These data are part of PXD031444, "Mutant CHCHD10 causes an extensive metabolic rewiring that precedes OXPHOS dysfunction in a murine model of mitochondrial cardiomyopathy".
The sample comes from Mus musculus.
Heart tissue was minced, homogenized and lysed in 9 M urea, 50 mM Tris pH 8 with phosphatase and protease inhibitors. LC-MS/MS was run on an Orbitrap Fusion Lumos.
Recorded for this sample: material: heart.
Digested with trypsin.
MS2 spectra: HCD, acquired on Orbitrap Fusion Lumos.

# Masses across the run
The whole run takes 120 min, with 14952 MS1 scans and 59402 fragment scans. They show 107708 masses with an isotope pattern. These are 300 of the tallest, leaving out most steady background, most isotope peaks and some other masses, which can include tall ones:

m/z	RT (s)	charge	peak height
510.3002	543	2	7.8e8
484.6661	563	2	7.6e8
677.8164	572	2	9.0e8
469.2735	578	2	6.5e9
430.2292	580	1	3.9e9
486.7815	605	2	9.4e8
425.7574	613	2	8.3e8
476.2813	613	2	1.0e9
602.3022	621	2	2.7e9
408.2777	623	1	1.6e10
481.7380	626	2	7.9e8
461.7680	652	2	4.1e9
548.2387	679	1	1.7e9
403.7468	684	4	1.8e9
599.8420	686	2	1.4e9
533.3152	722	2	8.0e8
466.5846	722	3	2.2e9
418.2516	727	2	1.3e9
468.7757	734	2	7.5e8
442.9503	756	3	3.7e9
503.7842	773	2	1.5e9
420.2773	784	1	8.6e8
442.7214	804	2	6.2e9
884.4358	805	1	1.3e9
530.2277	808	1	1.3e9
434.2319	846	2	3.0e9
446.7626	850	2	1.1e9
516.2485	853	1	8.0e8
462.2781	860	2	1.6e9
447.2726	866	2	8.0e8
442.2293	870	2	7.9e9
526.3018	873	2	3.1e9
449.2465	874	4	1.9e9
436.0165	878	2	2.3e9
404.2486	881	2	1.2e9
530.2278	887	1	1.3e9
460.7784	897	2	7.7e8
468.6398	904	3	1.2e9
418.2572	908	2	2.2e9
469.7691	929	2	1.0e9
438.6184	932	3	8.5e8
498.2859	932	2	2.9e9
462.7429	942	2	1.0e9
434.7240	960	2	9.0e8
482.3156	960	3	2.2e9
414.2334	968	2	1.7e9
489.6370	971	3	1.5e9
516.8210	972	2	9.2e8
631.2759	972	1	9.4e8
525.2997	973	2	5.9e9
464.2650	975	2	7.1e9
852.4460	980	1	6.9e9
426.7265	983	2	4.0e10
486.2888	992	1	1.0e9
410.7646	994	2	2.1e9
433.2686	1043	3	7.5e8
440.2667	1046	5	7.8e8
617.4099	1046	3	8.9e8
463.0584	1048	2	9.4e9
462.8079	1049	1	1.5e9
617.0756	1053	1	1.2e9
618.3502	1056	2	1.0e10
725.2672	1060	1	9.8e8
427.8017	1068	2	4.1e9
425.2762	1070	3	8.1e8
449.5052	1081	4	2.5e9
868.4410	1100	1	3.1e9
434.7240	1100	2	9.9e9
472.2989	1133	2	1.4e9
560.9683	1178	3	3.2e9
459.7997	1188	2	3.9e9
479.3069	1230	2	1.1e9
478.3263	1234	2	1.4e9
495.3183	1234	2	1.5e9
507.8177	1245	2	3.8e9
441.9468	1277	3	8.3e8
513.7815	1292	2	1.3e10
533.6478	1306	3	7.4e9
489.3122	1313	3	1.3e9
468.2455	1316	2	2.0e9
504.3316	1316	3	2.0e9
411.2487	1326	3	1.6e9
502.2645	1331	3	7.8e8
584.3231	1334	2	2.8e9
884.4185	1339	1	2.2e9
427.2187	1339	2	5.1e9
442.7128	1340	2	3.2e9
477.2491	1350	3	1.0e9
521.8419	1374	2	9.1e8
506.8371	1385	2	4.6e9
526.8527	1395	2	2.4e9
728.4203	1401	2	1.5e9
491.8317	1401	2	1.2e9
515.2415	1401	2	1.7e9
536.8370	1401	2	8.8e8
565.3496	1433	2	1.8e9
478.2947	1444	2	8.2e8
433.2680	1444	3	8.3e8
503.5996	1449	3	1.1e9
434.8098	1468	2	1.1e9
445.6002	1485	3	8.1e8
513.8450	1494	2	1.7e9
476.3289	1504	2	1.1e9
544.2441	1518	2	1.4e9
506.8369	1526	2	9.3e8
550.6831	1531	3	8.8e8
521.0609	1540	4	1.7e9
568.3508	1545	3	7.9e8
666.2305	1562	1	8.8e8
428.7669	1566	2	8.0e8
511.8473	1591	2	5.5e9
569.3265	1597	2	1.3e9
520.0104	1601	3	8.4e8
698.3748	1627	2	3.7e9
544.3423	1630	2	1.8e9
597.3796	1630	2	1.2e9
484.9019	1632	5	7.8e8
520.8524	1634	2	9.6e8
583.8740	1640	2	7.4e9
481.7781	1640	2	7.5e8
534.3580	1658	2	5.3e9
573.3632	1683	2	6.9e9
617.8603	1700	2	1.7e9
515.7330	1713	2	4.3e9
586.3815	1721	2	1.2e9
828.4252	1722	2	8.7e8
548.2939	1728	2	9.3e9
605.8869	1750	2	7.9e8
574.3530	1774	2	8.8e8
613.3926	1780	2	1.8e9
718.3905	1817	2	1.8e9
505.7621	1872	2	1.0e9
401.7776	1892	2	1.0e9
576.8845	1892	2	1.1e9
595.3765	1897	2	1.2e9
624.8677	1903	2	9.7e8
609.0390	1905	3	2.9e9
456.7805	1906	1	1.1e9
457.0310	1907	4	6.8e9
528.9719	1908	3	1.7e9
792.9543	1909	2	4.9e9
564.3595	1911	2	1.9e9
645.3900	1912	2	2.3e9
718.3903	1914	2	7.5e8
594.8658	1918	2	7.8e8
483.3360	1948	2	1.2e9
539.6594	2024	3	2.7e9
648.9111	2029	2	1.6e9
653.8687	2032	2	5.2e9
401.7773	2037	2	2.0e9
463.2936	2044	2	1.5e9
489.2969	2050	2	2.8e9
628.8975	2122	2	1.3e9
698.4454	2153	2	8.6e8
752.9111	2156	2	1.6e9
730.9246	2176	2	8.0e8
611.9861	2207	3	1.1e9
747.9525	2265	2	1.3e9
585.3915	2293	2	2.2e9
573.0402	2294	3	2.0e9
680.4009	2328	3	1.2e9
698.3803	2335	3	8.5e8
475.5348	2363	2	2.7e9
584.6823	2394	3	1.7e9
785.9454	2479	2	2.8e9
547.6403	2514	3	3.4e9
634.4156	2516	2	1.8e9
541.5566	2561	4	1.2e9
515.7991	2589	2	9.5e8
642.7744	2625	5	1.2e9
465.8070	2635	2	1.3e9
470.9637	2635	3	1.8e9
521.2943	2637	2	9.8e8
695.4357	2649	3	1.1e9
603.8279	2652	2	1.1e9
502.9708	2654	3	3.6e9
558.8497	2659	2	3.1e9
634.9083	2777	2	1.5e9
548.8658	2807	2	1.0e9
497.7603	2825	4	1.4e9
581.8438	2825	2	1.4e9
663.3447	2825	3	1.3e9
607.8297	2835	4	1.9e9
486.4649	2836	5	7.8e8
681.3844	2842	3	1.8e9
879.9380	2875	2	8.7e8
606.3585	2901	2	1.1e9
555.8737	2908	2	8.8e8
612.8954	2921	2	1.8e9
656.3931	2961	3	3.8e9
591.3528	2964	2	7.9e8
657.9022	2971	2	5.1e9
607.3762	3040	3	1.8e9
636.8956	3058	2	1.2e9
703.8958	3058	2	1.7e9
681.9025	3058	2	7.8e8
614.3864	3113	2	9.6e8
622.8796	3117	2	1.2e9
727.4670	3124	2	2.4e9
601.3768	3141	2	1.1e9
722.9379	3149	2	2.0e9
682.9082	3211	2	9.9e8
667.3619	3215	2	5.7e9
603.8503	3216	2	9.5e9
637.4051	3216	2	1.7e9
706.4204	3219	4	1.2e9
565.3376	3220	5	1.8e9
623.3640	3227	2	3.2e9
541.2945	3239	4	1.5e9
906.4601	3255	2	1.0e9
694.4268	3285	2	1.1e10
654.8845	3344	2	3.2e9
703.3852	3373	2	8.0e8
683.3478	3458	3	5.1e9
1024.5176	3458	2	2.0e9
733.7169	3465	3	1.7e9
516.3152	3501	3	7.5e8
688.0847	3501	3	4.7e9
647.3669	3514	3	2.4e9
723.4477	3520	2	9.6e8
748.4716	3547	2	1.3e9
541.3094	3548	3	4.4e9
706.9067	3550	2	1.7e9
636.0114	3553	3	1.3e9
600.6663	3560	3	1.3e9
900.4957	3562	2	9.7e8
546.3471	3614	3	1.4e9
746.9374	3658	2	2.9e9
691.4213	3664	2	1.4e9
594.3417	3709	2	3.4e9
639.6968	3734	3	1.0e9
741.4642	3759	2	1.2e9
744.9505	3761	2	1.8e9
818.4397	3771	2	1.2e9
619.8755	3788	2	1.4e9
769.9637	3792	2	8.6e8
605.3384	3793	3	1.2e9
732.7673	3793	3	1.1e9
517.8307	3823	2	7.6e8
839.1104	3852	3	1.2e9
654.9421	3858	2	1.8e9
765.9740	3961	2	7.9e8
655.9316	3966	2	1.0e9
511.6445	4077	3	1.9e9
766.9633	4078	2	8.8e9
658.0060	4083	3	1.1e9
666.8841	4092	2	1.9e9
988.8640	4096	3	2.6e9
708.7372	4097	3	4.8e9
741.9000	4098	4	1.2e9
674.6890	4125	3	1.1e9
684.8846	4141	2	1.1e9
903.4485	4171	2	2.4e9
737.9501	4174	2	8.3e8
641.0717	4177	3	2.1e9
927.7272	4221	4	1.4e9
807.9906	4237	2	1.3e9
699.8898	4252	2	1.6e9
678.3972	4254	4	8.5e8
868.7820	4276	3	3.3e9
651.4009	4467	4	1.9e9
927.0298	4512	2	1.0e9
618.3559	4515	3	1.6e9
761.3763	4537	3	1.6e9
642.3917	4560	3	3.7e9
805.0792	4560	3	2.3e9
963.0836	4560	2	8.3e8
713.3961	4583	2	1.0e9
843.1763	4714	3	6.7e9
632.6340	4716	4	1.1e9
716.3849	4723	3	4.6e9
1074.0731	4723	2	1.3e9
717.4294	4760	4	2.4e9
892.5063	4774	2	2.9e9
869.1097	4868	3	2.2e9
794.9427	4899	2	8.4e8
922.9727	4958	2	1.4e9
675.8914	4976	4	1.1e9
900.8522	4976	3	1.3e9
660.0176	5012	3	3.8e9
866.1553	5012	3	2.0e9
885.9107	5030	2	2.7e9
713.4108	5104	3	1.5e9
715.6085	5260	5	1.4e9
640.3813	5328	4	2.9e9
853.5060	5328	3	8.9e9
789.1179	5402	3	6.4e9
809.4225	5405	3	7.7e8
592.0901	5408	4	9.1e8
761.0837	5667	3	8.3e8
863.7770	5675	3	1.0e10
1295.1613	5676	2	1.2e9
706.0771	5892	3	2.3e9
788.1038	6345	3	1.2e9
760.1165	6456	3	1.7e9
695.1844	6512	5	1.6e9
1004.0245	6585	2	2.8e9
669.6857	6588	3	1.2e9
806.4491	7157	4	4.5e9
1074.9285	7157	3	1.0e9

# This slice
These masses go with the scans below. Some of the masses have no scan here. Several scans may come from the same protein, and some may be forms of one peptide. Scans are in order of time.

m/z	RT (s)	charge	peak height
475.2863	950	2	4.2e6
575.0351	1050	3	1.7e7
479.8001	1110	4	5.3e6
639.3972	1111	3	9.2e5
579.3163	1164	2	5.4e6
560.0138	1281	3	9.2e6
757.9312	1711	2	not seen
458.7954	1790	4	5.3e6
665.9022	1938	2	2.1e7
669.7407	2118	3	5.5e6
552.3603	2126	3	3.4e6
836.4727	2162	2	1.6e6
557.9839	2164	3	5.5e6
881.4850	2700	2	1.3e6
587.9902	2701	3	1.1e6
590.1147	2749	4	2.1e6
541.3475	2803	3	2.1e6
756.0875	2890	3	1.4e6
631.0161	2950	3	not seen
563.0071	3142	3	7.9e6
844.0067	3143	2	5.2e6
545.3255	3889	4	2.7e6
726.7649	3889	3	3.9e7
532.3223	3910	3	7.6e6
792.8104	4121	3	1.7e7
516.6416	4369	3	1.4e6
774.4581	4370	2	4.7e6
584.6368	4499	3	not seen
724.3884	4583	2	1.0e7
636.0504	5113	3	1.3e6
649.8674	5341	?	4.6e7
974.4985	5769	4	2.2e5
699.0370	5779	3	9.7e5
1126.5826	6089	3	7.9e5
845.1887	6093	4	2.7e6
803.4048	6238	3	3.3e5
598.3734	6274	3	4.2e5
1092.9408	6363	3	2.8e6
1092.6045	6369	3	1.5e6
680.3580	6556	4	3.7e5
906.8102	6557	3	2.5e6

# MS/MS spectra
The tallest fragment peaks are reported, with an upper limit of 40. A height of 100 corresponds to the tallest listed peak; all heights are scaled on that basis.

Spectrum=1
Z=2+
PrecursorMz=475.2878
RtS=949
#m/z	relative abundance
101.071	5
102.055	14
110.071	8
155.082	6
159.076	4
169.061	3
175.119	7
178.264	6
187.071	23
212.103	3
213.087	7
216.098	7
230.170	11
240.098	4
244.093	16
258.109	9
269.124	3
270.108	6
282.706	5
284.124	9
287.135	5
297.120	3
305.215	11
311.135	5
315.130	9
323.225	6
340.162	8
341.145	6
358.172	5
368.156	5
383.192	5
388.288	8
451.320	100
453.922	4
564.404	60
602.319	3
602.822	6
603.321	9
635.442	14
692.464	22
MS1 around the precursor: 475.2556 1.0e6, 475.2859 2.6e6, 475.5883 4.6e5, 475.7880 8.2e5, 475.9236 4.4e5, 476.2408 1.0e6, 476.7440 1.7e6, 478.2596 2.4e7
Ranking: {"AGEGALK(tmtpro)": "probable"}
Source protein: Elongation factor G, mitochondrial (Gfm1, Q8K0D5)
Labelled peaks:
mz,ion
101.071,a2
102.055,imm E
159.076,internal-GE-CO
169.061,internal-GE-H2O
187.071,internal-GE
240.098,b3-H2O
244.093,internal-GEG
258.109,b3
287.135,a4
297.120,b4-H2O
305.215,intact tag
315.130,b4
368.156,b5-H2O
451.320,y1
564.404,y2
635.442,y3
692.464,y4

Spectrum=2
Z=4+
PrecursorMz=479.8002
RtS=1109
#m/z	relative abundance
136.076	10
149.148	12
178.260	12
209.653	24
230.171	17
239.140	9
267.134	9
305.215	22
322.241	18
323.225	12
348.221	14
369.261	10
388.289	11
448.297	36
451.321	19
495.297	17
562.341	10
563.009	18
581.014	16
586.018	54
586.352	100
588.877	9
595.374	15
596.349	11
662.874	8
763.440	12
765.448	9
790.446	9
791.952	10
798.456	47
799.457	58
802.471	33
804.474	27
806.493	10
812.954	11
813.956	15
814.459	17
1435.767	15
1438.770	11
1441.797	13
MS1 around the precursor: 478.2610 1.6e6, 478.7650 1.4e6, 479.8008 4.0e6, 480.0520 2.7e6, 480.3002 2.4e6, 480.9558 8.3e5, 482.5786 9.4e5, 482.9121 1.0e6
Ranking: {"(tmtpro)-K(tmtpro)IARDEGSK(tmtpro)": "probable"}
Source protein: ADP/ATP translocase 2 (Slc25a5, P51881)
Labelled peaks:
mz,ion
305.215,intact tag
369.261,b1(2+)
451.321,y1
595.374,y3

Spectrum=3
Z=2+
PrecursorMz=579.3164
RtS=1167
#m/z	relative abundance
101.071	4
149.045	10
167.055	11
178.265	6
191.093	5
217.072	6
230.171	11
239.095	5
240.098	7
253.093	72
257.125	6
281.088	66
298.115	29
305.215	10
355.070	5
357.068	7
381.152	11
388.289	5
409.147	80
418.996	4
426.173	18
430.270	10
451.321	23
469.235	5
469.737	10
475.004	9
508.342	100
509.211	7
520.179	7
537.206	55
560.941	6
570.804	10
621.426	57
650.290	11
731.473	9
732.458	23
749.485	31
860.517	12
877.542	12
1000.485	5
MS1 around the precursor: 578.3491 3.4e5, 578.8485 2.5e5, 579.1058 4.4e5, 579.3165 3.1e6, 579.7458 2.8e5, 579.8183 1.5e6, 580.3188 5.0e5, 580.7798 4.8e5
Ranking: no peptide assigned

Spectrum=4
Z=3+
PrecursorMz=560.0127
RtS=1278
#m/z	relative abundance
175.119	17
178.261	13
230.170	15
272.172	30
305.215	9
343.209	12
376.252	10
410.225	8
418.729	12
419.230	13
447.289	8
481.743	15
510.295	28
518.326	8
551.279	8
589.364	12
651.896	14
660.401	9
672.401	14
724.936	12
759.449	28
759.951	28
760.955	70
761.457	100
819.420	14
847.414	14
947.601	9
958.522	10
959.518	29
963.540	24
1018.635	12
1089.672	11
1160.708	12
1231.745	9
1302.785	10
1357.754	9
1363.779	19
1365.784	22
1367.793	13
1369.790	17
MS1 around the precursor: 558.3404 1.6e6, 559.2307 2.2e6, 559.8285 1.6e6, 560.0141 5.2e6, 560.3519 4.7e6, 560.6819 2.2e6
Ranking: {"(tmtpro)-AAAAAAATK(tmtpro)PAR": "confident"}
Source protein: Large ribosomal subunit protein uL1m (Mrpl1, Q99N96)
Labelled peaks:
mz,ion
175.119,y1
305.215,intact tag
343.209,y3
376.252,b1
447.289,b2
518.326,b3
589.364,b4
651.896,y11(2+)
660.401,b5
947.601,y6
1018.635,y7
1089.672,y8
1160.708,y9
1231.745,y10
1302.785,y11

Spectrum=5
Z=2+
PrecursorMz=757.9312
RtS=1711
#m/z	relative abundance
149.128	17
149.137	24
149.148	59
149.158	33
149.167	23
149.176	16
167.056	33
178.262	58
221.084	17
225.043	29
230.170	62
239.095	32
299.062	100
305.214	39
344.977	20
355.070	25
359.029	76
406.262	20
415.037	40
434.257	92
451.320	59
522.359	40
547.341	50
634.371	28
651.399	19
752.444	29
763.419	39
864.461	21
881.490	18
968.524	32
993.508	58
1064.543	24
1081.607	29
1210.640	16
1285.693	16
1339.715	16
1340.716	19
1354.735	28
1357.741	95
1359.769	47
Ranking: {"(tmtpro)-EISETEAK(tmtpro)": "confident"}
Source protein: Transcription factor E3 (Tfe3, Q64092)
Labelled peaks:
mz,ion
305.214,intact tag
406.262,a1
434.257,b1
451.320,y1
522.359,y2
547.341,b2
634.371,b3
651.399,y3
752.444,y4
763.419,b4
864.461,b5
881.490,y5
968.524,y6
993.508,b6
1064.543,b7
1081.607,y7

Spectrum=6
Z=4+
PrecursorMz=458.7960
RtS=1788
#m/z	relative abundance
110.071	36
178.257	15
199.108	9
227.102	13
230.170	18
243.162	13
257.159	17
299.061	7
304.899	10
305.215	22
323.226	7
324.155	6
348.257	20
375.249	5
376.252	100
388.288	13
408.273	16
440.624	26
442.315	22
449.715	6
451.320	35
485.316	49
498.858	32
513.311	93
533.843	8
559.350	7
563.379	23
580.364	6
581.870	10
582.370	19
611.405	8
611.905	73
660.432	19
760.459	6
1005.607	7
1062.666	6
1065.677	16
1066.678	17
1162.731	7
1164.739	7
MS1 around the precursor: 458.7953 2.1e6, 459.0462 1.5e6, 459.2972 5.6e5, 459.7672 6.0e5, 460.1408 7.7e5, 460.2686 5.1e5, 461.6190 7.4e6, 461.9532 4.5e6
Ranking: {"(tmtpro)-AHPPELK(tmtpro)K(tmtpro)": "confident"}
Source protein: Small nuclear ribonucleoprotein G (Snrpg, P62309)
Labelled peaks:
mz,ion
110.071,imm H
199.108,internal-PE-CO
227.102,internal-PE
257.159,b2(2+)
305.215,intact tag
324.155,internal-PPE
348.257,a1
376.252,b1
408.273,y5(3+)
440.624,y6(3+)
442.315,y2(2+)
451.320,y1
485.316,a2
498.858,y3(2+)
513.311,b2
563.379,y4(2+)
582.370,a3
611.905,y5(2+)
660.432,y6(2+)

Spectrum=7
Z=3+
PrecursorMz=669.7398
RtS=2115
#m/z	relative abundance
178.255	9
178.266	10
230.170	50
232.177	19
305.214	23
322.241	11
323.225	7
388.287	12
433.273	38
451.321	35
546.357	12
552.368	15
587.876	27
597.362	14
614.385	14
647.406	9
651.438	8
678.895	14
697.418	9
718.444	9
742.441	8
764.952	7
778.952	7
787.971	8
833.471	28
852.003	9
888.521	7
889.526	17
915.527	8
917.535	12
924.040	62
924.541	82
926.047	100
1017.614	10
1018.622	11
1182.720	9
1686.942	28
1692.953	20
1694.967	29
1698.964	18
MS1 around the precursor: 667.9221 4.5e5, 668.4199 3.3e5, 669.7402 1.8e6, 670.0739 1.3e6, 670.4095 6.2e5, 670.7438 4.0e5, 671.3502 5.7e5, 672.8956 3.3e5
Ranking: {"(tmtpro)-QITADK(tmtpro)QYK(tmtpro)": "confident"}
Source protein: ADP/ATP translocase 2 (Slc25a5, P51881)
Labelled peaks:
mz,ion
305.214,intact tag
433.273,b1
451.321,y1
546.357,b2
587.876,y4(2+)
597.362,y2-NH3
614.385,y2
647.406,b3
697.418,b7(2+)
718.444,b4
742.441,y3
778.952,b8(2+)
787.971,y8(2+)
833.471,b5

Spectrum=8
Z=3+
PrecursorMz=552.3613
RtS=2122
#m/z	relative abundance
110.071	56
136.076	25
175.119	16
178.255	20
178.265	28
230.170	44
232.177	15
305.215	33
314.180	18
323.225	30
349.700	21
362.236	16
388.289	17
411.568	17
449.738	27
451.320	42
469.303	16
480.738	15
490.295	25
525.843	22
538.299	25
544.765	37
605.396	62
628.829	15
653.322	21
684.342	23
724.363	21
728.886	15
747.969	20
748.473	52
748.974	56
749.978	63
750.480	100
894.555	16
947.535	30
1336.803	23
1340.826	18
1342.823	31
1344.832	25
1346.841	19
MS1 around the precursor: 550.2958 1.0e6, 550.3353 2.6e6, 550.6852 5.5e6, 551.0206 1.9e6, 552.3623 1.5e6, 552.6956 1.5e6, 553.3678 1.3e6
Ranking: {"(tmtpro)-EAK(tmtpro)LPGK(tmtpro)": "unlikely"}
Source protein: Heterochromatin protein 1-binding protein 3 (Hp1bp3, Q3TEA8), if the peptide is right
Labelled peaks:
mz,ion
305.215,intact tag
451.320,y1
469.303,b3(2+)
525.843,b4(2+)
605.396,y3

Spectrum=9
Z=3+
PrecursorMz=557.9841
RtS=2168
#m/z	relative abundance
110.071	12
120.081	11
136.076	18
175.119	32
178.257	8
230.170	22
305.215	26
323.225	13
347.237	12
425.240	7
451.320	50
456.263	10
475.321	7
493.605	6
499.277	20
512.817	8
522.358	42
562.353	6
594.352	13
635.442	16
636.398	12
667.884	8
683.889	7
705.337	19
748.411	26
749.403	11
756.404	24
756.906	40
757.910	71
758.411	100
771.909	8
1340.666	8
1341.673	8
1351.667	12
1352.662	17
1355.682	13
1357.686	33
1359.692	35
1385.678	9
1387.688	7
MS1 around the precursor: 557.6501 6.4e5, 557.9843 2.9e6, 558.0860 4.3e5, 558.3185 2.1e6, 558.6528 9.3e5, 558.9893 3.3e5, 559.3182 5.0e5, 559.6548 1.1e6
Ranking: {"(tmtpro)-TK(tmtpro)EGYFYR": "probable"}
Source protein: Asparagine synthetase [glutamine-hydrolyzing] (Asns, Q61024)
Labelled peaks:
mz,ion
120.081,imm F
136.076,imm Y
175.119,y1
305.215,intact tag
512.817,b4(2+)
594.352,b5(2+)
667.884,b6(2+)
705.337,y5

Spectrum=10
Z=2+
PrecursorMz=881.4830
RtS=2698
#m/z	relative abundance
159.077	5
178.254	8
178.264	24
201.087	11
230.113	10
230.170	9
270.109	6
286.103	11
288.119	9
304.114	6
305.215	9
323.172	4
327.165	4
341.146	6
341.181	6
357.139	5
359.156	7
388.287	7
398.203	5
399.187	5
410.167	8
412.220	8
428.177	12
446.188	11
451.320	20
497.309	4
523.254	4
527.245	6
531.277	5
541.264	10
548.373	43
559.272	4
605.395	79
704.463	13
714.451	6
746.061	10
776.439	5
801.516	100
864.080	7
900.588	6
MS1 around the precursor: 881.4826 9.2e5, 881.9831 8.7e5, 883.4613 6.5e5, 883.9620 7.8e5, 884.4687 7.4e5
Ranking: {"SAAESISESVPVGPK(tmtpro)": "confident"}
Source protein: Ubiquitin carboxyl-terminal hydrolase 5 (Usp5, P56399)
Labelled peaks:
mz,ion
159.077,b2
201.087,internal-AE
230.113,b3
270.109,internal-AES-H2O
286.103,internal-SES-H2O
288.119,internal-AES
304.114,internal-SES
305.215,intact tag
341.146,b4-H2O
359.156,b4
428.177,b5-H2O
446.188,b5
451.320,y1
531.277,a6
541.264,b6-H2O
548.373,y2
559.272,b6
605.395,y3
704.463,y4
801.516,y5
900.588,y6

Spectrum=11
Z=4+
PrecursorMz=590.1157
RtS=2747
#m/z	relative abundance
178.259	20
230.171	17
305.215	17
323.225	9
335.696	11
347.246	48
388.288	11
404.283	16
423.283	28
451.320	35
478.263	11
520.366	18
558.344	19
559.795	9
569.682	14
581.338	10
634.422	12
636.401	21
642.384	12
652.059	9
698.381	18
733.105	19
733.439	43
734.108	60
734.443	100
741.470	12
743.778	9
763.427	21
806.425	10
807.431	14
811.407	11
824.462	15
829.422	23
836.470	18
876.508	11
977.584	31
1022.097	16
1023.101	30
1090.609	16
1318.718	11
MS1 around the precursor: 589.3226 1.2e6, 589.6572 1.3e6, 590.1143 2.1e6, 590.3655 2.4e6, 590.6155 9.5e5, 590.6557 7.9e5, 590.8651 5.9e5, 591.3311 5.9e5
Ranking: {"(tmtpro)-VSGSQIVDIDK(tmtpro)RK(tmtpro)": "confident"}
Source protein: Gamma-aminobutyric acid receptor-associated protein-like 2 (Gabarapl2, P60521)
Labelled peaks:
mz,ion
305.215,intact tag
347.246,y3(3+)
404.283,b1
423.283,y5(3+)
451.320,y1
520.366,y3(2+)
634.422,y5(2+)
652.059,y12(3+)
741.470,y7(2+)
763.427,b5
876.508,b6
977.584,y12(2+)
1090.609,b8
1318.718,b10

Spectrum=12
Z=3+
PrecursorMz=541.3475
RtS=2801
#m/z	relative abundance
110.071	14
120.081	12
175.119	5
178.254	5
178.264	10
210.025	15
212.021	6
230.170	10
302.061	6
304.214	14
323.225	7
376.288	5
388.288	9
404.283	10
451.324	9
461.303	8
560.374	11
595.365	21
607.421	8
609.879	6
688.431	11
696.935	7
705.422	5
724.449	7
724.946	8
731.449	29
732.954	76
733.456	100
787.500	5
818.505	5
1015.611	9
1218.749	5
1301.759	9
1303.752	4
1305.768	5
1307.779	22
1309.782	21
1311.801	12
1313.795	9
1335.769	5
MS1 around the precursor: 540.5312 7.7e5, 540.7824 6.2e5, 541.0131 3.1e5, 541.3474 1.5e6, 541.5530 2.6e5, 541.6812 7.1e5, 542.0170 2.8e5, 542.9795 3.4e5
Ranking: {"(tmtpro)-VGVQVLDRK(tmtpro)": "confident"}
Source protein: Protein O-glucosyltransferase 2 (Poglut2, Q9JHP7)
Labelled peaks:
mz,ion
304.214,y2(2+)
376.288,a1
404.283,b1
451.324,y1
461.303,b2
560.374,b3
607.421,y2
609.879,y8(2+)
688.431,b4
705.422,y3-NH3
787.500,b5
818.505,y4-NH3
1015.611,b7
1218.749,y8

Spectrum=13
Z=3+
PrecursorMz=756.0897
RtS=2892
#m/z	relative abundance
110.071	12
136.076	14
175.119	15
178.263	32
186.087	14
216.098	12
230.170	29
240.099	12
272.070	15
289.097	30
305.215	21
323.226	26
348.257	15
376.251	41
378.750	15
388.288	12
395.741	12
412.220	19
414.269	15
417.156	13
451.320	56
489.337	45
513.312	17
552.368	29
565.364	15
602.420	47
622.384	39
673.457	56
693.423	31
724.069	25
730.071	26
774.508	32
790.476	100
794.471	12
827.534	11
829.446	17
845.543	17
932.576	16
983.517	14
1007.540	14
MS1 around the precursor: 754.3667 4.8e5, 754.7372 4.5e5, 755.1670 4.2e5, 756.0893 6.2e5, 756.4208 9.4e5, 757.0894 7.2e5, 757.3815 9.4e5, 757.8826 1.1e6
Ranking: {"(tmtpro)-ALLATASQC(cam)QQPAGNK(tmtpro)": "confident"}
Source protein: Adenylyl cyclase-associated protein 1 (Cap1, P40124)
Labelled peaks:
mz,ion
216.098,internal-SQ
289.097,internal-QC(cam)
305.215,intact tag
348.257,a1
376.251,b1
395.741,y5(2+)
417.156,internal-QC(cam)Q
451.320,y1
489.337,b2
565.364,y2
602.420,b3
622.384,y3
673.457,b4
693.423,y4
774.508,b5
790.476,y5
827.534,b6-H2O
845.543,b6
932.576,b7

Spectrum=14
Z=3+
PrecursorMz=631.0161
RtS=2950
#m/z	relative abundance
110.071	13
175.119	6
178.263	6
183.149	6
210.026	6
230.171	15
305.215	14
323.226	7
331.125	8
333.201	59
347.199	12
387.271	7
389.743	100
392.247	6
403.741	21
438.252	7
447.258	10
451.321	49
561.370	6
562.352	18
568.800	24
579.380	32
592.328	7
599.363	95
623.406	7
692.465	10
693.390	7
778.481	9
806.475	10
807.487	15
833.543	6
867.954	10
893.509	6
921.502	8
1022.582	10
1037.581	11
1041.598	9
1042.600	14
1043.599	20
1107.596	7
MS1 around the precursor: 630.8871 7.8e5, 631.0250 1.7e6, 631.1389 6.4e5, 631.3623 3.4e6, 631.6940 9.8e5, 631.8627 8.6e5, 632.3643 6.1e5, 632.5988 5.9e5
Ranking: {"(tmtpro)-IRSTMEN(deam)GVM(ox)K(tmtpro)": "unlikely", "(tmtpro)-SDLYVSDAFHK(tmtpro) with an M+1 precursor": "unlikely", "(tmtpro)-IRSTMENGVM(ox)K(tmtpro) with an M+1 precursor": "unlikely"}
Source protein: 1-phosphatidylinositol 4,5-bisphosphate phosphodiesterase gamma-2 (Plcg2, Q8CIH5), if the peptide is right
Labelled peaks under the best match:
mz,ion
305.215,intact tag
438.252,b5-H2O(2+)
447.258,b5(2+)
451.321,y1
893.509,b5
1022.582,b6

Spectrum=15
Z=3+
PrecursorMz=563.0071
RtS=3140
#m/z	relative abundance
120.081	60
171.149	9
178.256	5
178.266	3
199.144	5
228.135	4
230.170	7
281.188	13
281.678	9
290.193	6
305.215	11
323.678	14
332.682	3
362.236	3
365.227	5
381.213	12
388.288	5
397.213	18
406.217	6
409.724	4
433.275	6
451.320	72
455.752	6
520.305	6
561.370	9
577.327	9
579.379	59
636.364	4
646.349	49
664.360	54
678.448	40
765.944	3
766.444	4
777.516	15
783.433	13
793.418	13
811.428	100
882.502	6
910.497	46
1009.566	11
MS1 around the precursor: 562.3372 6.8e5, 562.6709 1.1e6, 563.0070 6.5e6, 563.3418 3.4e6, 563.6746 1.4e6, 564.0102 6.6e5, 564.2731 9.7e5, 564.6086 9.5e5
Ranking: {"(tmtpro)-GASGSFVVVQK(tmtpro)": "confident"}
Source protein: Heterochromatin protein 1-binding protein 3 (Hp1bp3, Q3TEA8)
Labelled peaks:
mz,ion
120.081,imm F
171.149,internal-VV-CO
199.144,internal-VV
228.135,internal-VQ
281.678,y2-NH3(2+)
290.193,y2(2+)
305.215,intact tag
362.236,b1
433.275,b2
451.320,y1
520.305,b3
561.370,y2-H2O
577.327,b4
579.379,y2
636.364,a5
646.349,b5-H2O
664.360,b5
678.448,y3
777.516,y4
783.433,a6
793.418,b6-H2O
811.428,b6
882.502,a7
910.497,b7
1009.566,b8

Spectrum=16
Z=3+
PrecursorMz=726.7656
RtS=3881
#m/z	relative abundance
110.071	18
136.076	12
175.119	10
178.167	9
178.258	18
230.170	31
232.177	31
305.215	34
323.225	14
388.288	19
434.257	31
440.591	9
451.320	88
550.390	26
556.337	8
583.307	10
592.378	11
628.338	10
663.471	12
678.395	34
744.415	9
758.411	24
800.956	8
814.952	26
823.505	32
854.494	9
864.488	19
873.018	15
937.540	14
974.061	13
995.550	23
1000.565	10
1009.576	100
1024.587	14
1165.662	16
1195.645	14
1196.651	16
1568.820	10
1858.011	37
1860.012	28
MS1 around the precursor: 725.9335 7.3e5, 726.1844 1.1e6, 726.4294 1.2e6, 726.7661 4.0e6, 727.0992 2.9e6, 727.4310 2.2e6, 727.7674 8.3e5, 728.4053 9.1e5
Ranking: {"(tmtpro)-EFK(tmtpro)GLGDC(cam)LVK(tmtpro)": "confident"}
Source protein: ADP/ATP translocase 2 (Slc25a5, P51881)
Labelled peaks:
mz,ion
305.215,intact tag
434.257,b1
451.320,y1
550.390,y2
663.471,y3
678.395,b7(2+)
758.411,b8(2+)
814.952,b9(2+)
823.505,y4
864.488,b10(2+)
873.018,y10(2+)
995.550,y6
1165.662,y8

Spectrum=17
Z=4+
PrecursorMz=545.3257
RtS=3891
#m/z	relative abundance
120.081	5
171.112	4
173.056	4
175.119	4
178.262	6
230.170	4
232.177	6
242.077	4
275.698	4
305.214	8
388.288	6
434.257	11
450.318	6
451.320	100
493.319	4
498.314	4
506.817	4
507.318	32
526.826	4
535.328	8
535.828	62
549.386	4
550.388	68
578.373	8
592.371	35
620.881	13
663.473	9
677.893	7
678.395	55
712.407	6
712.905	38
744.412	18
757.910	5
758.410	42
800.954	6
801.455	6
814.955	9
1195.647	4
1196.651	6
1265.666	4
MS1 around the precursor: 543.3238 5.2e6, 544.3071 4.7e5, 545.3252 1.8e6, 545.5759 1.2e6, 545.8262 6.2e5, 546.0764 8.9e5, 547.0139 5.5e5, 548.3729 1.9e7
The same neutral mass as scan 16, in a different charge state and at about the same time. Recurring here: scan 16's b1, b7(2+), b8(2+), b9(2+), y1, y2 and y3.
Ranking: {"(tmtpro)-EFK(tmtpro)GLGDC(cam)LVK(tmtpro)": "confident"}
Source protein: ADP/ATP translocase 2 (Slc25a5, P51881)
Labelled peaks:
mz,ion
120.081,imm F
171.112,internal-GL
173.056,internal-GD
275.698,y2(2+)
305.214,intact tag
434.257,b1
451.320,y1
498.314,b3-H2O(2+)
507.318,b3(2+)
526.826,b4-H2O(2+)
535.828,b4(2+)
550.388,y2
592.371,b5(2+)
620.881,b6(2+)
663.473,y3
678.395,b7(2+)
758.410,b8(2+)
814.955,b9(2+)

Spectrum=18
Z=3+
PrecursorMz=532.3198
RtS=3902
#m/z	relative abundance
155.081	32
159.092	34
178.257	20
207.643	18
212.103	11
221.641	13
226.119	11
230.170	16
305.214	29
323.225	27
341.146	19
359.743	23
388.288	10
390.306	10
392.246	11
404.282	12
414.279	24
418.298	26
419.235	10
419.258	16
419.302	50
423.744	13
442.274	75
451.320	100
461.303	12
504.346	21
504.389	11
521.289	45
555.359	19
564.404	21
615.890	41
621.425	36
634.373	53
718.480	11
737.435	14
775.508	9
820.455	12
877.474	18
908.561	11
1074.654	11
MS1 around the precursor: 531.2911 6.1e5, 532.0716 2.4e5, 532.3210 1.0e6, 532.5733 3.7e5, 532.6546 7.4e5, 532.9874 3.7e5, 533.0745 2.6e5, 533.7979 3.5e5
Ranking: {"(tmtpro)-SEIWGPGLK(tmtpro)": "confident"}
Source protein: Protein O-glucosyltransferase 2 (Poglut2, Q9JHP7)
Labelled peaks:
mz,ion
155.081,internal-GP
159.092,imm W
212.103,internal-GPG
305.214,intact tag
359.743,y4(2+)
392.246,b1
451.320,y1
521.289,b2
564.404,y2
621.425,y3
634.373,b3
718.480,y4
820.455,b4
877.474,b5
1074.654,y7

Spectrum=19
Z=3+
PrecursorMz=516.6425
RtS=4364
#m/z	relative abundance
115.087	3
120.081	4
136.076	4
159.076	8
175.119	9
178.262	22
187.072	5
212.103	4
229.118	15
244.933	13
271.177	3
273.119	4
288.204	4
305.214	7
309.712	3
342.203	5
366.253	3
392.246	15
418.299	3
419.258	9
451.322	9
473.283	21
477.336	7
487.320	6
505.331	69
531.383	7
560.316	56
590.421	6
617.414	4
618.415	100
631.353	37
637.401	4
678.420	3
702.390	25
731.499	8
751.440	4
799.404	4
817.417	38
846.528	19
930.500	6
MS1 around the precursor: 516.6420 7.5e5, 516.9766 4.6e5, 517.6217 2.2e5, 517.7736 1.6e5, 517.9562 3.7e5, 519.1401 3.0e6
Ranking: {"(tmtpro)-SLLLDAASGQLR": "confident"}
Source protein: Putative phospholipase B-like 2 (Plbd2, Q3TCN2)
Labelled peaks:
mz,ion
159.076,internal-AS
175.119,y1
187.072,internal-DA
229.118,internal-LD
271.177,y2-NH3
273.119,internal-SGQ
288.204,y2
305.214,intact tag
342.203,internal-LLD
392.246,b1
473.283,y4
477.336,a2
487.320,b2-H2O
505.331,b2
560.316,y5
590.421,a3
618.415,b3
631.353,y6
702.390,y7
731.499,b4
799.404,y8-H2O
817.417,y8
846.528,b5
930.500,y9

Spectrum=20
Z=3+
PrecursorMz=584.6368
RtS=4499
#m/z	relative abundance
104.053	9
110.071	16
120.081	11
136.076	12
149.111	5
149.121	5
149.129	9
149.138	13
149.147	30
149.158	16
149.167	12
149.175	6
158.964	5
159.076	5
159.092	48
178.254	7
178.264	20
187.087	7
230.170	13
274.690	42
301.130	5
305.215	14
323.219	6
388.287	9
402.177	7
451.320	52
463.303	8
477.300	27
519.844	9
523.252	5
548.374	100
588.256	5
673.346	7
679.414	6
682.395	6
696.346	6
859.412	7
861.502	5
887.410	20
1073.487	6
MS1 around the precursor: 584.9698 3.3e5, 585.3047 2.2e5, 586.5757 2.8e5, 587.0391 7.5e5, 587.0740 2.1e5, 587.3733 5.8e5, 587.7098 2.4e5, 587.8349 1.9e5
Ranking: {"ADWLTHYWMPK(tmtpro)": "possible"}
Source protein: Asparagine synthetase [glutamine-hydrolyzing] (Asns, Q61024), if the peptide is right
Labelled peaks:
mz,ion
104.053,imm M
110.071,imm H
136.076,imm Y
159.076,a2
159.092,imm W
274.690,y2(2+)
301.130,internal-HY
305.215,intact tag
402.177,internal-THY
451.320,y1
548.374,y2
588.256,internal-THYW
679.414,y3
859.412,a7
887.410,b7
1073.487,b8

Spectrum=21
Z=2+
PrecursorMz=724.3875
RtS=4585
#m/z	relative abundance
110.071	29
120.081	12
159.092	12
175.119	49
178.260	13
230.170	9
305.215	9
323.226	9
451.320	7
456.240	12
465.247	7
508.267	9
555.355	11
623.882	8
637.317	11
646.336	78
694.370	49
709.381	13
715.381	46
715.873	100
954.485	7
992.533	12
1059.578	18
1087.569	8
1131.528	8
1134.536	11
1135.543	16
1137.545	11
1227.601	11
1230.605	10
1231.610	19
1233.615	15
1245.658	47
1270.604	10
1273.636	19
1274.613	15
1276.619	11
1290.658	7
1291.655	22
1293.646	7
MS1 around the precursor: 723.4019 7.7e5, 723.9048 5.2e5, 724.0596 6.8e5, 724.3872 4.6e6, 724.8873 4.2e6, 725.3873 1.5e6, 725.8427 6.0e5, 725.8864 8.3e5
Ranking: {"(tmtpro)-EQGVLSFWR + a sodium ion in place of a proton (+21.982 Da) (site open)": "unlikely"}
Source protein: ADP/ATP translocase 2 (Slc25a5, P51881), if the peptide is right
Labelled peaks:
mz,ion
120.081,imm F
159.092,imm W
175.119,y1
305.215,intact tag
456.240,b1
508.267,y3
715.381,prec-H2O(2+)
715.873,prec-NH3(2+)
992.533,y8
1059.578,a7
1087.569,b7

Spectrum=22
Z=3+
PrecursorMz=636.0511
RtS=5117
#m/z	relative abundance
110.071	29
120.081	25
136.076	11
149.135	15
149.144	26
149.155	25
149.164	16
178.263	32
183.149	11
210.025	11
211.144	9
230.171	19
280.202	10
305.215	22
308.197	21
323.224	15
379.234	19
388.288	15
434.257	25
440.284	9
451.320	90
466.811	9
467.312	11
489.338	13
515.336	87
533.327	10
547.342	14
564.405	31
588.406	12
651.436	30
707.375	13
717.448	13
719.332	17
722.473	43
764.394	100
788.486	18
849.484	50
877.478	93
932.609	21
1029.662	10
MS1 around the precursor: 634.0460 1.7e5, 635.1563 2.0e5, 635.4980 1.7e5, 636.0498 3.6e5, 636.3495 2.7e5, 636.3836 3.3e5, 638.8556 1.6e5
Ranking: {"(tmtpro)-ELC(cam)GLPPIASLK(tmtpro)": "confident"}
Source protein: Inactive phospholipase C-like protein 1 (Plcl1, Q3USB7)
Labelled peaks:
mz,ion
183.149,internal-LP-CO
211.144,internal-LP
305.215,intact tag
308.197,internal-LPP
379.234,internal-PPIA
434.257,b1
451.320,y1
466.811,y6(2+)
467.312,y6(2+)+i
515.336,y7(2+)
547.342,b2
564.405,y2
651.436,y3
707.375,b3
722.473,y4
764.394,b4
849.484,a5
877.478,b5
932.609,y6
1029.662,y7

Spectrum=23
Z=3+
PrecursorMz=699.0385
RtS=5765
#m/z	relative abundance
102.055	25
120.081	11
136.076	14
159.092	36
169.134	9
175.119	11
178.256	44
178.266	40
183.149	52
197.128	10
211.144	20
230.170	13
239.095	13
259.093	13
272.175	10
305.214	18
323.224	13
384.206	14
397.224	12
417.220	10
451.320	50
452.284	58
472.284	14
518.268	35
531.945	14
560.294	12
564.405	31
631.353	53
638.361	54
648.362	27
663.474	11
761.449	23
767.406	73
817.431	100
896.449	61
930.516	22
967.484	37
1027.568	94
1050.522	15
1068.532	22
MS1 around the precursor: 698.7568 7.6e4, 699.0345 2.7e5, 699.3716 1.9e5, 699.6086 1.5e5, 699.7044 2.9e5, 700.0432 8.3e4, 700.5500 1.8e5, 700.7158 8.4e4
Ranking: {"(tmtpro)-FWEEATPIWITNQR": "confident"}
Source protein: Ectonucleotide pyrophosphatase/phosphodiesterase family member 5 (Enpp5, Q9EQG7)
Labelled peaks:
mz,ion
102.055,imm E
120.081,imm F
159.092,imm W
175.119,y1
183.149,internal-PI-CO
211.144,internal-PI
259.093,internal-EE
305.214,intact tag
397.224,internal-PIW
417.220,y3
452.284,b1
518.268,y4
631.353,y5
638.361,b2
767.406,b3
817.431,y6
896.449,b4
930.516,y7
967.484,b5
1027.568,y8
1050.522,b6-H2O
1068.532,b6

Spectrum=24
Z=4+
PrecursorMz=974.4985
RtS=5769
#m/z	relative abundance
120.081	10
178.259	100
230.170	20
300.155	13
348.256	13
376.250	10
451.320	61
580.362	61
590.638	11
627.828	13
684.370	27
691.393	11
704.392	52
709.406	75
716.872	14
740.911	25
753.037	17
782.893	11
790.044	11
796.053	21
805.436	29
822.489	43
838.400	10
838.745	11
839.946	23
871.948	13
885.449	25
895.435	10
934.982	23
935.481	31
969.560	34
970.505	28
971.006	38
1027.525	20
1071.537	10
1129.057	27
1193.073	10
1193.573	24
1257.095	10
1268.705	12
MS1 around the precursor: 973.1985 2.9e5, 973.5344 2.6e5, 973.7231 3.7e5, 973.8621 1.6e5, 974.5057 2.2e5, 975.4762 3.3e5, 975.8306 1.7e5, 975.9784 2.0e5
Ranking: {"(tmtpro)-AAAADHRQELIEC(cam)VAN(deam)SDEQLGELFLEEK(tmtpro)": "unlikely", "(tmtpro)-AAAADHRQELIEC(cam)VANSDEQLGELFLEEK(tmtpro) with an M+1 precursor": "unlikely", "(tmtpro)-AAAADHRQELIEC(cam)VANSDEQ(deam)LGELFLEEK(tmtpro)": "unlikely"}
Source protein: Elongation factor G, mitochondrial (Gfm1, Q8K0D5), if the peptide is right
Labelled peaks under the best match:
mz,ion
120.081,imm F
300.155,internal-LGE
348.256,a1
376.250,b1
451.320,y1
580.362,y2
590.638,b13(3+)
627.828,b9(2+)
684.370,b10(2+)
691.393,y9(2+)
704.392,b5
709.406,y3
740.911,b11(2+)
753.037,b18(3+)
796.053,b19(3+)
805.436,b12(2+)
822.489,y4
838.745,b20(3+)
885.449,b13(2+)
895.435,b22(3+)
934.982,b14(2+)
935.481,b14(2+)+i
969.560,y5
970.505,b15(2+)
971.006,b15(2+)+i
1071.537,b17(2+)
1129.057,b18(2+)
1193.573,b19(2+)
1268.705,y8

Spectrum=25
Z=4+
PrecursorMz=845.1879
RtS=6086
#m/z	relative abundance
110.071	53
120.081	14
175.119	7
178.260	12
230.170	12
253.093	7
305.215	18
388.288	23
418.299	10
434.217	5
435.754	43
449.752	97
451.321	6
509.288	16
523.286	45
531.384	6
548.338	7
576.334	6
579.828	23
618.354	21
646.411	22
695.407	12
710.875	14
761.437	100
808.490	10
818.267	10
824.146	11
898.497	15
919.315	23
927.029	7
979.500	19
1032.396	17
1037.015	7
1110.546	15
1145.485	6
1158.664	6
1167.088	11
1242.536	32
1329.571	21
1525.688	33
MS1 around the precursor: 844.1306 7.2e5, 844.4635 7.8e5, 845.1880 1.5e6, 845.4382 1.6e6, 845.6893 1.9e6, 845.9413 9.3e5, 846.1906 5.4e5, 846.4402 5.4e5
Ranking: {"(tmtpro)-EVLDSLGSSLDK(tmtpro)MC(cam)HSAQMDNK(tmtpro)": "probable"}
Source protein: Nuclear receptor coactivator 7 (Ncoa7, Q6DFV7)
Labelled peaks:
mz,ion
110.071,imm H
305.215,intact tag
451.321,y1
548.338,y2-NH3
646.411,b3
761.437,b4
927.029,b12(2+)
979.500,y11(2+)
1037.015,y12(2+)
1525.688,y10

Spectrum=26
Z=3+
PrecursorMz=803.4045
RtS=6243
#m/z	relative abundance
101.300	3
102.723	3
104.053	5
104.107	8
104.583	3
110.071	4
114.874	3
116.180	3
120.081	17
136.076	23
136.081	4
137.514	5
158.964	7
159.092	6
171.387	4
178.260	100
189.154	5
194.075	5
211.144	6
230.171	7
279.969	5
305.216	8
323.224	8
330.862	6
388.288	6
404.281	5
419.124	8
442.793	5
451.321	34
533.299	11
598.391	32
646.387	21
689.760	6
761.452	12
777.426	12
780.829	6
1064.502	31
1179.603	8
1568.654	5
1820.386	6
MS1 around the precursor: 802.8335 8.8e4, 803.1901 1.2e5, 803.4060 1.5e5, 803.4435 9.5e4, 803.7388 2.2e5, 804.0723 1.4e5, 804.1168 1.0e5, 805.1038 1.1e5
Ranking: {"(tmtpro)-NNLMGDDIFC(cam)YYFK(tmtpro)": "confident"}
Source protein: Protein O-glucosyltransferase 2 (Poglut2, Q9JHP7)
Labelled peaks:
mz,ion
104.053,imm M
120.081,imm F
136.076,imm Y
305.216,intact tag
419.124,internal-MGDD
451.321,y1
533.299,b2
598.391,y2
646.387,b3
761.452,y3
777.426,b4
1064.502,b7

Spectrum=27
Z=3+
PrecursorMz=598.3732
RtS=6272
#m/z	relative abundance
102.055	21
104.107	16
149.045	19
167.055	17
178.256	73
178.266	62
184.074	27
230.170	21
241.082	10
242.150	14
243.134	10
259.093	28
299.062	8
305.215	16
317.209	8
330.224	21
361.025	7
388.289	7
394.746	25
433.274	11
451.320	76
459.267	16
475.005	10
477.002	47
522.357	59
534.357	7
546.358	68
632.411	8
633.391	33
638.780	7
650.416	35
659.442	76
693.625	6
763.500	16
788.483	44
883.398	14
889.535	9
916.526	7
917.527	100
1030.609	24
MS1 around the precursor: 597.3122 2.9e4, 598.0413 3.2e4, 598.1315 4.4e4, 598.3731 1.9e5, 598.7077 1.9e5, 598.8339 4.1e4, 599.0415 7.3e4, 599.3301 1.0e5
Ranking: {"(tmtpro)-GALIEELLQAK(tmtpro)": "confident"}
Source protein: Cingulin-like protein 1 (Cgnl1, Q6AW69)
Labelled peaks:
mz,ion
102.055,imm E
241.082,internal-EE-H2O
242.150,internal-LQ
243.134,internal-IE
259.093,internal-EE
305.215,intact tag
433.274,b2
451.320,y1
522.357,y2
546.358,b3
633.391,y3-NH3
650.416,y3
659.442,b4
763.500,y4
788.483,b5
889.535,a6
917.527,b6
1030.609,b7

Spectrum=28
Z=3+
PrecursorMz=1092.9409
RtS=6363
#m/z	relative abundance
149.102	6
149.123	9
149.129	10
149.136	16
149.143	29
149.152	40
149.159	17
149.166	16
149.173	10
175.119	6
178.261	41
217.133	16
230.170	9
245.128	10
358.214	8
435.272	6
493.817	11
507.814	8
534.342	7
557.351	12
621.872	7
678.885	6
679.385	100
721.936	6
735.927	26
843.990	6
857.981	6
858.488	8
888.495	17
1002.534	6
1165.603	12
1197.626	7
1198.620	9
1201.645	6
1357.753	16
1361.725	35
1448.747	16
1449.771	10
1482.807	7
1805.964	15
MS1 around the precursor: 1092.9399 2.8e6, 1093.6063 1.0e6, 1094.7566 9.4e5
Ranking: {"(tmtpro)-K(tmtpro)NYVEDIPFLSPVYNPQEVFIR with an M+1 precursor": "confident"}
Source protein: Lysophosphatidic acid phosphatase type 6 (Acp6, Q8BP40)
Labelled peaks:
mz,ion
175.119,y1
217.133,internal-PF-CO
245.128,internal-PF
358.214,internal-IPF
435.272,y3
507.814,b3(2+)
534.342,y4
557.351,b4(2+)
621.872,b5(2+)
679.385,b6(2+)
735.927,b7(2+)
857.981,b9(2+)
858.488,b9(2+)+i
888.495,y7
1002.534,y8
1165.603,y9
1357.753,b6
1361.725,y11
1448.747,y12
1805.964,y15

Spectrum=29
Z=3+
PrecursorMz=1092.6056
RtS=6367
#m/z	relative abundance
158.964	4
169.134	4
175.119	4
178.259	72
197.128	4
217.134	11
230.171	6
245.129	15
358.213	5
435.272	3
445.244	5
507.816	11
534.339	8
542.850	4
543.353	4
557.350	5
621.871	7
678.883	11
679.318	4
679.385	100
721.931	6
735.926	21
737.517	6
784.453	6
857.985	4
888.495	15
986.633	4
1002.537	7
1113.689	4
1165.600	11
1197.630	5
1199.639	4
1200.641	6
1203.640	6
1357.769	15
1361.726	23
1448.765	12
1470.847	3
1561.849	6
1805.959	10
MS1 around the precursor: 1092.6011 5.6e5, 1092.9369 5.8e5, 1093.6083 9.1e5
Ranking: {"(tmtpro)-K(tmtpro)NYVEDIPFLSPVYNPQEVFIR": "confident"}
Source protein: Lysophosphatidic acid phosphatase type 6 (Acp6, Q8BP40)
Labelled peaks:
mz,ion
169.134,internal-PV-CO
175.119,y1
197.128,internal-PV
217.134,internal-PF-CO
245.129,internal-PF
358.213,internal-IPF
435.272,y3
445.244,internal-PFLS
507.816,b3(2+)
534.339,y4
557.350,b4(2+)
621.871,b5(2+)
679.385,b6(2+)
735.926,b7(2+)
737.517,b1
784.453,b8(2+)
857.985,b9(2+)
888.495,y7
986.633,a3
1002.537,y8
1113.689,b4
1165.600,y9
1357.769,b6
1361.726,y11
1448.765,y12
1470.847,b7
1561.849,y13
1805.959,y15

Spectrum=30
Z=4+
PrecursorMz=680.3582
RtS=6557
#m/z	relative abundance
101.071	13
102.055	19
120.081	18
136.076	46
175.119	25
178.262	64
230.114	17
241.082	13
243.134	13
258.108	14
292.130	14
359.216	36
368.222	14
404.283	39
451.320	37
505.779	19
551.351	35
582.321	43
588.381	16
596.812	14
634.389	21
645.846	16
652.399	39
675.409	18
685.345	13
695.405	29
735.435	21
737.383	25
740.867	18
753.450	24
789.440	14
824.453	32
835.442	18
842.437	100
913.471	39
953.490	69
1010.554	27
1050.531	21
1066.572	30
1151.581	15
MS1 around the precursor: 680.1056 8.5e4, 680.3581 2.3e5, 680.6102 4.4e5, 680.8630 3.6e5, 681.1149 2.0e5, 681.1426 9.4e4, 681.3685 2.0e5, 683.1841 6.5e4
Ranking: {"(tmtpro)-YNLEELYQAVENLC(cam)SHK(tmtpro)": "confident"}
Source protein: Cullin-4A (Cul4a, Q3TCH7) (or a close relative)
Labelled peaks:
mz,ion
101.071,imm Q
102.055,imm E
136.076,imm Y
451.320,y1
582.321,b2
588.381,y2
645.846,y8(2+)
675.409,y3
695.405,b3
824.453,b4
835.442,y4
953.490,b5
1066.572,b6
Apparently also in the isolation window: (tmtpro)-VFTTQELVQAFTHAPAALEADR, charge 4, m/z 680.61; its peaks: y1 175.119, b2 551.351, b3 652.399, b4 753.450, y8 842.437, y9 913.471, b6 1010.554, y10 1050.531, y11 1151.581

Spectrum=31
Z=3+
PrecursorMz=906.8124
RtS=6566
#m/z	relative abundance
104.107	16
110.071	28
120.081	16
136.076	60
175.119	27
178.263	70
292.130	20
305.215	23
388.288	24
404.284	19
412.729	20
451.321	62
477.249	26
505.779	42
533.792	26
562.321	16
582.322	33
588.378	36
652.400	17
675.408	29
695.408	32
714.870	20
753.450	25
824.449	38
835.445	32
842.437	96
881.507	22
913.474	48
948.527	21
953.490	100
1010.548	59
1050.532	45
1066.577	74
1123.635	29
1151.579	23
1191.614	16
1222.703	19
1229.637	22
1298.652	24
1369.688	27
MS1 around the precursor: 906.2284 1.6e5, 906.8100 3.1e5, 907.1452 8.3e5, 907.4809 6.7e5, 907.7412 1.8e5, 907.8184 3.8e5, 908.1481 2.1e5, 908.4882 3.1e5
The same neutral mass as scan 30, at another charge and at about the same time. Shared peaks include that scan's b3, b4, b5, b6, y1, y2, y3 and y4.
Ranking: {"(tmtpro)-YNLEELYQAVENLC(cam)SHK(tmtpro)": "confident"}
Source protein: Cullin-4A (Cul4a, Q3TCH7) (or a close relative)
Labelled peaks:
mz,ion
110.071,imm H
136.076,imm Y
292.130,internal-YQ
305.215,intact tag
451.321,y1
582.322,b2
588.378,y2
675.408,y3
695.408,b3
824.449,b4
835.445,y4
948.527,y5
953.490,b5
1066.577,b6
1191.614,y7
1229.637,b7

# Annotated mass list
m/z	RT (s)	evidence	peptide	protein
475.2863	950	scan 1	AGEGALK(tmtpro)	Gfm1
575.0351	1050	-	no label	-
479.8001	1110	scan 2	(tmtpro)-K(tmtpro)IARDEGSK(tmtpro)	Slc25a5
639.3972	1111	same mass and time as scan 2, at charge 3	(tmtpro)-K(tmtpro)IARDEGSK(tmtpro)	Slc25a5
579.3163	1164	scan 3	no label	-
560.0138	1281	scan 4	(tmtpro)-AAAAAAATK(tmtpro)PAR	Mrpl1
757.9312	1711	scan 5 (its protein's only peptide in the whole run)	(tmtpro)-EISETEAK(tmtpro)	Tfe3 (rests on one peptide)
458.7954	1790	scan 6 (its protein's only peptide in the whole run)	(tmtpro)-AHPPELK(tmtpro)K(tmtpro)	Snrpg (rests on one peptide)
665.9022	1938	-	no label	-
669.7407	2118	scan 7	(tmtpro)-QITADK(tmtpro)QYK(tmtpro)	Slc25a5
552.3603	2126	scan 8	(tmtpro)-EAK(tmtpro)LPGK(tmtpro) (only a guess)	Hp1bp3, if the peptide is right
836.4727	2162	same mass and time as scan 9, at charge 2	(tmtpro)-TK(tmtpro)EGYFYR	Asns
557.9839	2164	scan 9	(tmtpro)-TK(tmtpro)EGYFYR	Asns
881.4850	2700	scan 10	SAAESISESVPVGPK(tmtpro)	Usp5
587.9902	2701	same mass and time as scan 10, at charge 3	SAAESISESVPVGPK(tmtpro)	Usp5
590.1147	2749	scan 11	(tmtpro)-VSGSQIVDIDK(tmtpro)RK(tmtpro)	Gabarapl2
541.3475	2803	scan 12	(tmtpro)-VGVQVLDRK(tmtpro)	Poglut2
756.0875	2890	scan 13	(tmtpro)-ALLATASQC(cam)QQPAGNK(tmtpro)	Cap1
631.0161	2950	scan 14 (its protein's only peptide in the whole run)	(tmtpro)-IRSTMEN(deam)GVM(ox)K(tmtpro) (only a guess)	Plcg2, if the peptide is right (rests on one peptide)
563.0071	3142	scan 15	(tmtpro)-GASGSFVVVQK(tmtpro)	Hp1bp3
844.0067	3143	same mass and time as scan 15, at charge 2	(tmtpro)-GASGSFVVVQK(tmtpro)	Hp1bp3
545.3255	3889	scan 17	(tmtpro)-EFK(tmtpro)GLGDC(cam)LVK(tmtpro)	Slc25a5
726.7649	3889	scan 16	(tmtpro)-EFK(tmtpro)GLGDC(cam)LVK(tmtpro)	Slc25a5
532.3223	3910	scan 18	(tmtpro)-SEIWGPGLK(tmtpro)	Poglut2
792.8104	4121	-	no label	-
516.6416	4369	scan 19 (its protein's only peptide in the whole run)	(tmtpro)-SLLLDAASGQLR	Plbd2 (rests on one peptide)
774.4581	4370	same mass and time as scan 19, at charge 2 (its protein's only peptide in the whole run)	(tmtpro)-SLLLDAASGQLR	Plbd2 (rests on one peptide)
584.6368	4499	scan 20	ADWLTHYWMPK(tmtpro) (uncertain)	Asns, if the peptide is right
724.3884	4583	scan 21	(tmtpro)-EQGVLSFWR, carrying a sodium ion in place of a proton (+21.982 Da) at an undetermined site (only a guess)	Slc25a5, if the peptide is right
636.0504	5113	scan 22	(tmtpro)-ELC(cam)GLPPIASLK(tmtpro)	Plcl1
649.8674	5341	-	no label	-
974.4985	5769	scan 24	(tmtpro)-AAAADHRQELIEC(cam)VAN(deam)SDEQLGELFLEEK(tmtpro) (only a guess)	Gfm1, if the peptide is right
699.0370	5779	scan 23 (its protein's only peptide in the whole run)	(tmtpro)-FWEEATPIWITNQR	Enpp5 (rests on one peptide)
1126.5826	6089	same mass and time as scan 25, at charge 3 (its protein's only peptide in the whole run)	(tmtpro)-EVLDSLGSSLDK(tmtpro)MC(cam)HSAQMDNK(tmtpro)	Ncoa7 (rests on one peptide)
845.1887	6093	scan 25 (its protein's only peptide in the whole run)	(tmtpro)-EVLDSLGSSLDK(tmtpro)MC(cam)HSAQMDNK(tmtpro)	Ncoa7 (rests on one peptide)
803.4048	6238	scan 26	(tmtpro)-NNLMGDDIFC(cam)YYFK(tmtpro)	Poglut2
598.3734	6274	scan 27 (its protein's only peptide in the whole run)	(tmtpro)-GALIEELLQAK(tmtpro)	Cgnl1 (rests on one peptide)
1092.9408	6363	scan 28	(tmtpro)-K(tmtpro)NYVEDIPFLSPVYNPQEVFIR with an M+1 precursor	Acp6
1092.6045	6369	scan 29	(tmtpro)-K(tmtpro)NYVEDIPFLSPVYNPQEVFIR	Acp6
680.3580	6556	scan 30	(tmtpro)-YNLEELYQAVENLC(cam)SHK(tmtpro)	Cul4a (or a close relative)
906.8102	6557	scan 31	(tmtpro)-YNLEELYQAVENLC(cam)SHK(tmtpro)	Cul4a (or a close relative)

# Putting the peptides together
- Scans 2, 7, 16 and 17: 3 peptides of ADP/ATP translocase 2 (Slc25a5, P51881). These scans cover residues 44-52, 153-163 and 260-268 of its 298 residues. Scan 21 may belong here too.
- Scans 12, 18 and 26: 3 peptides of Protein O-glucosyltransferase 2 (Poglut2, Q9JHP7). These scans cover residues 32-40, 85-93 and 445-458 of its 502 residues.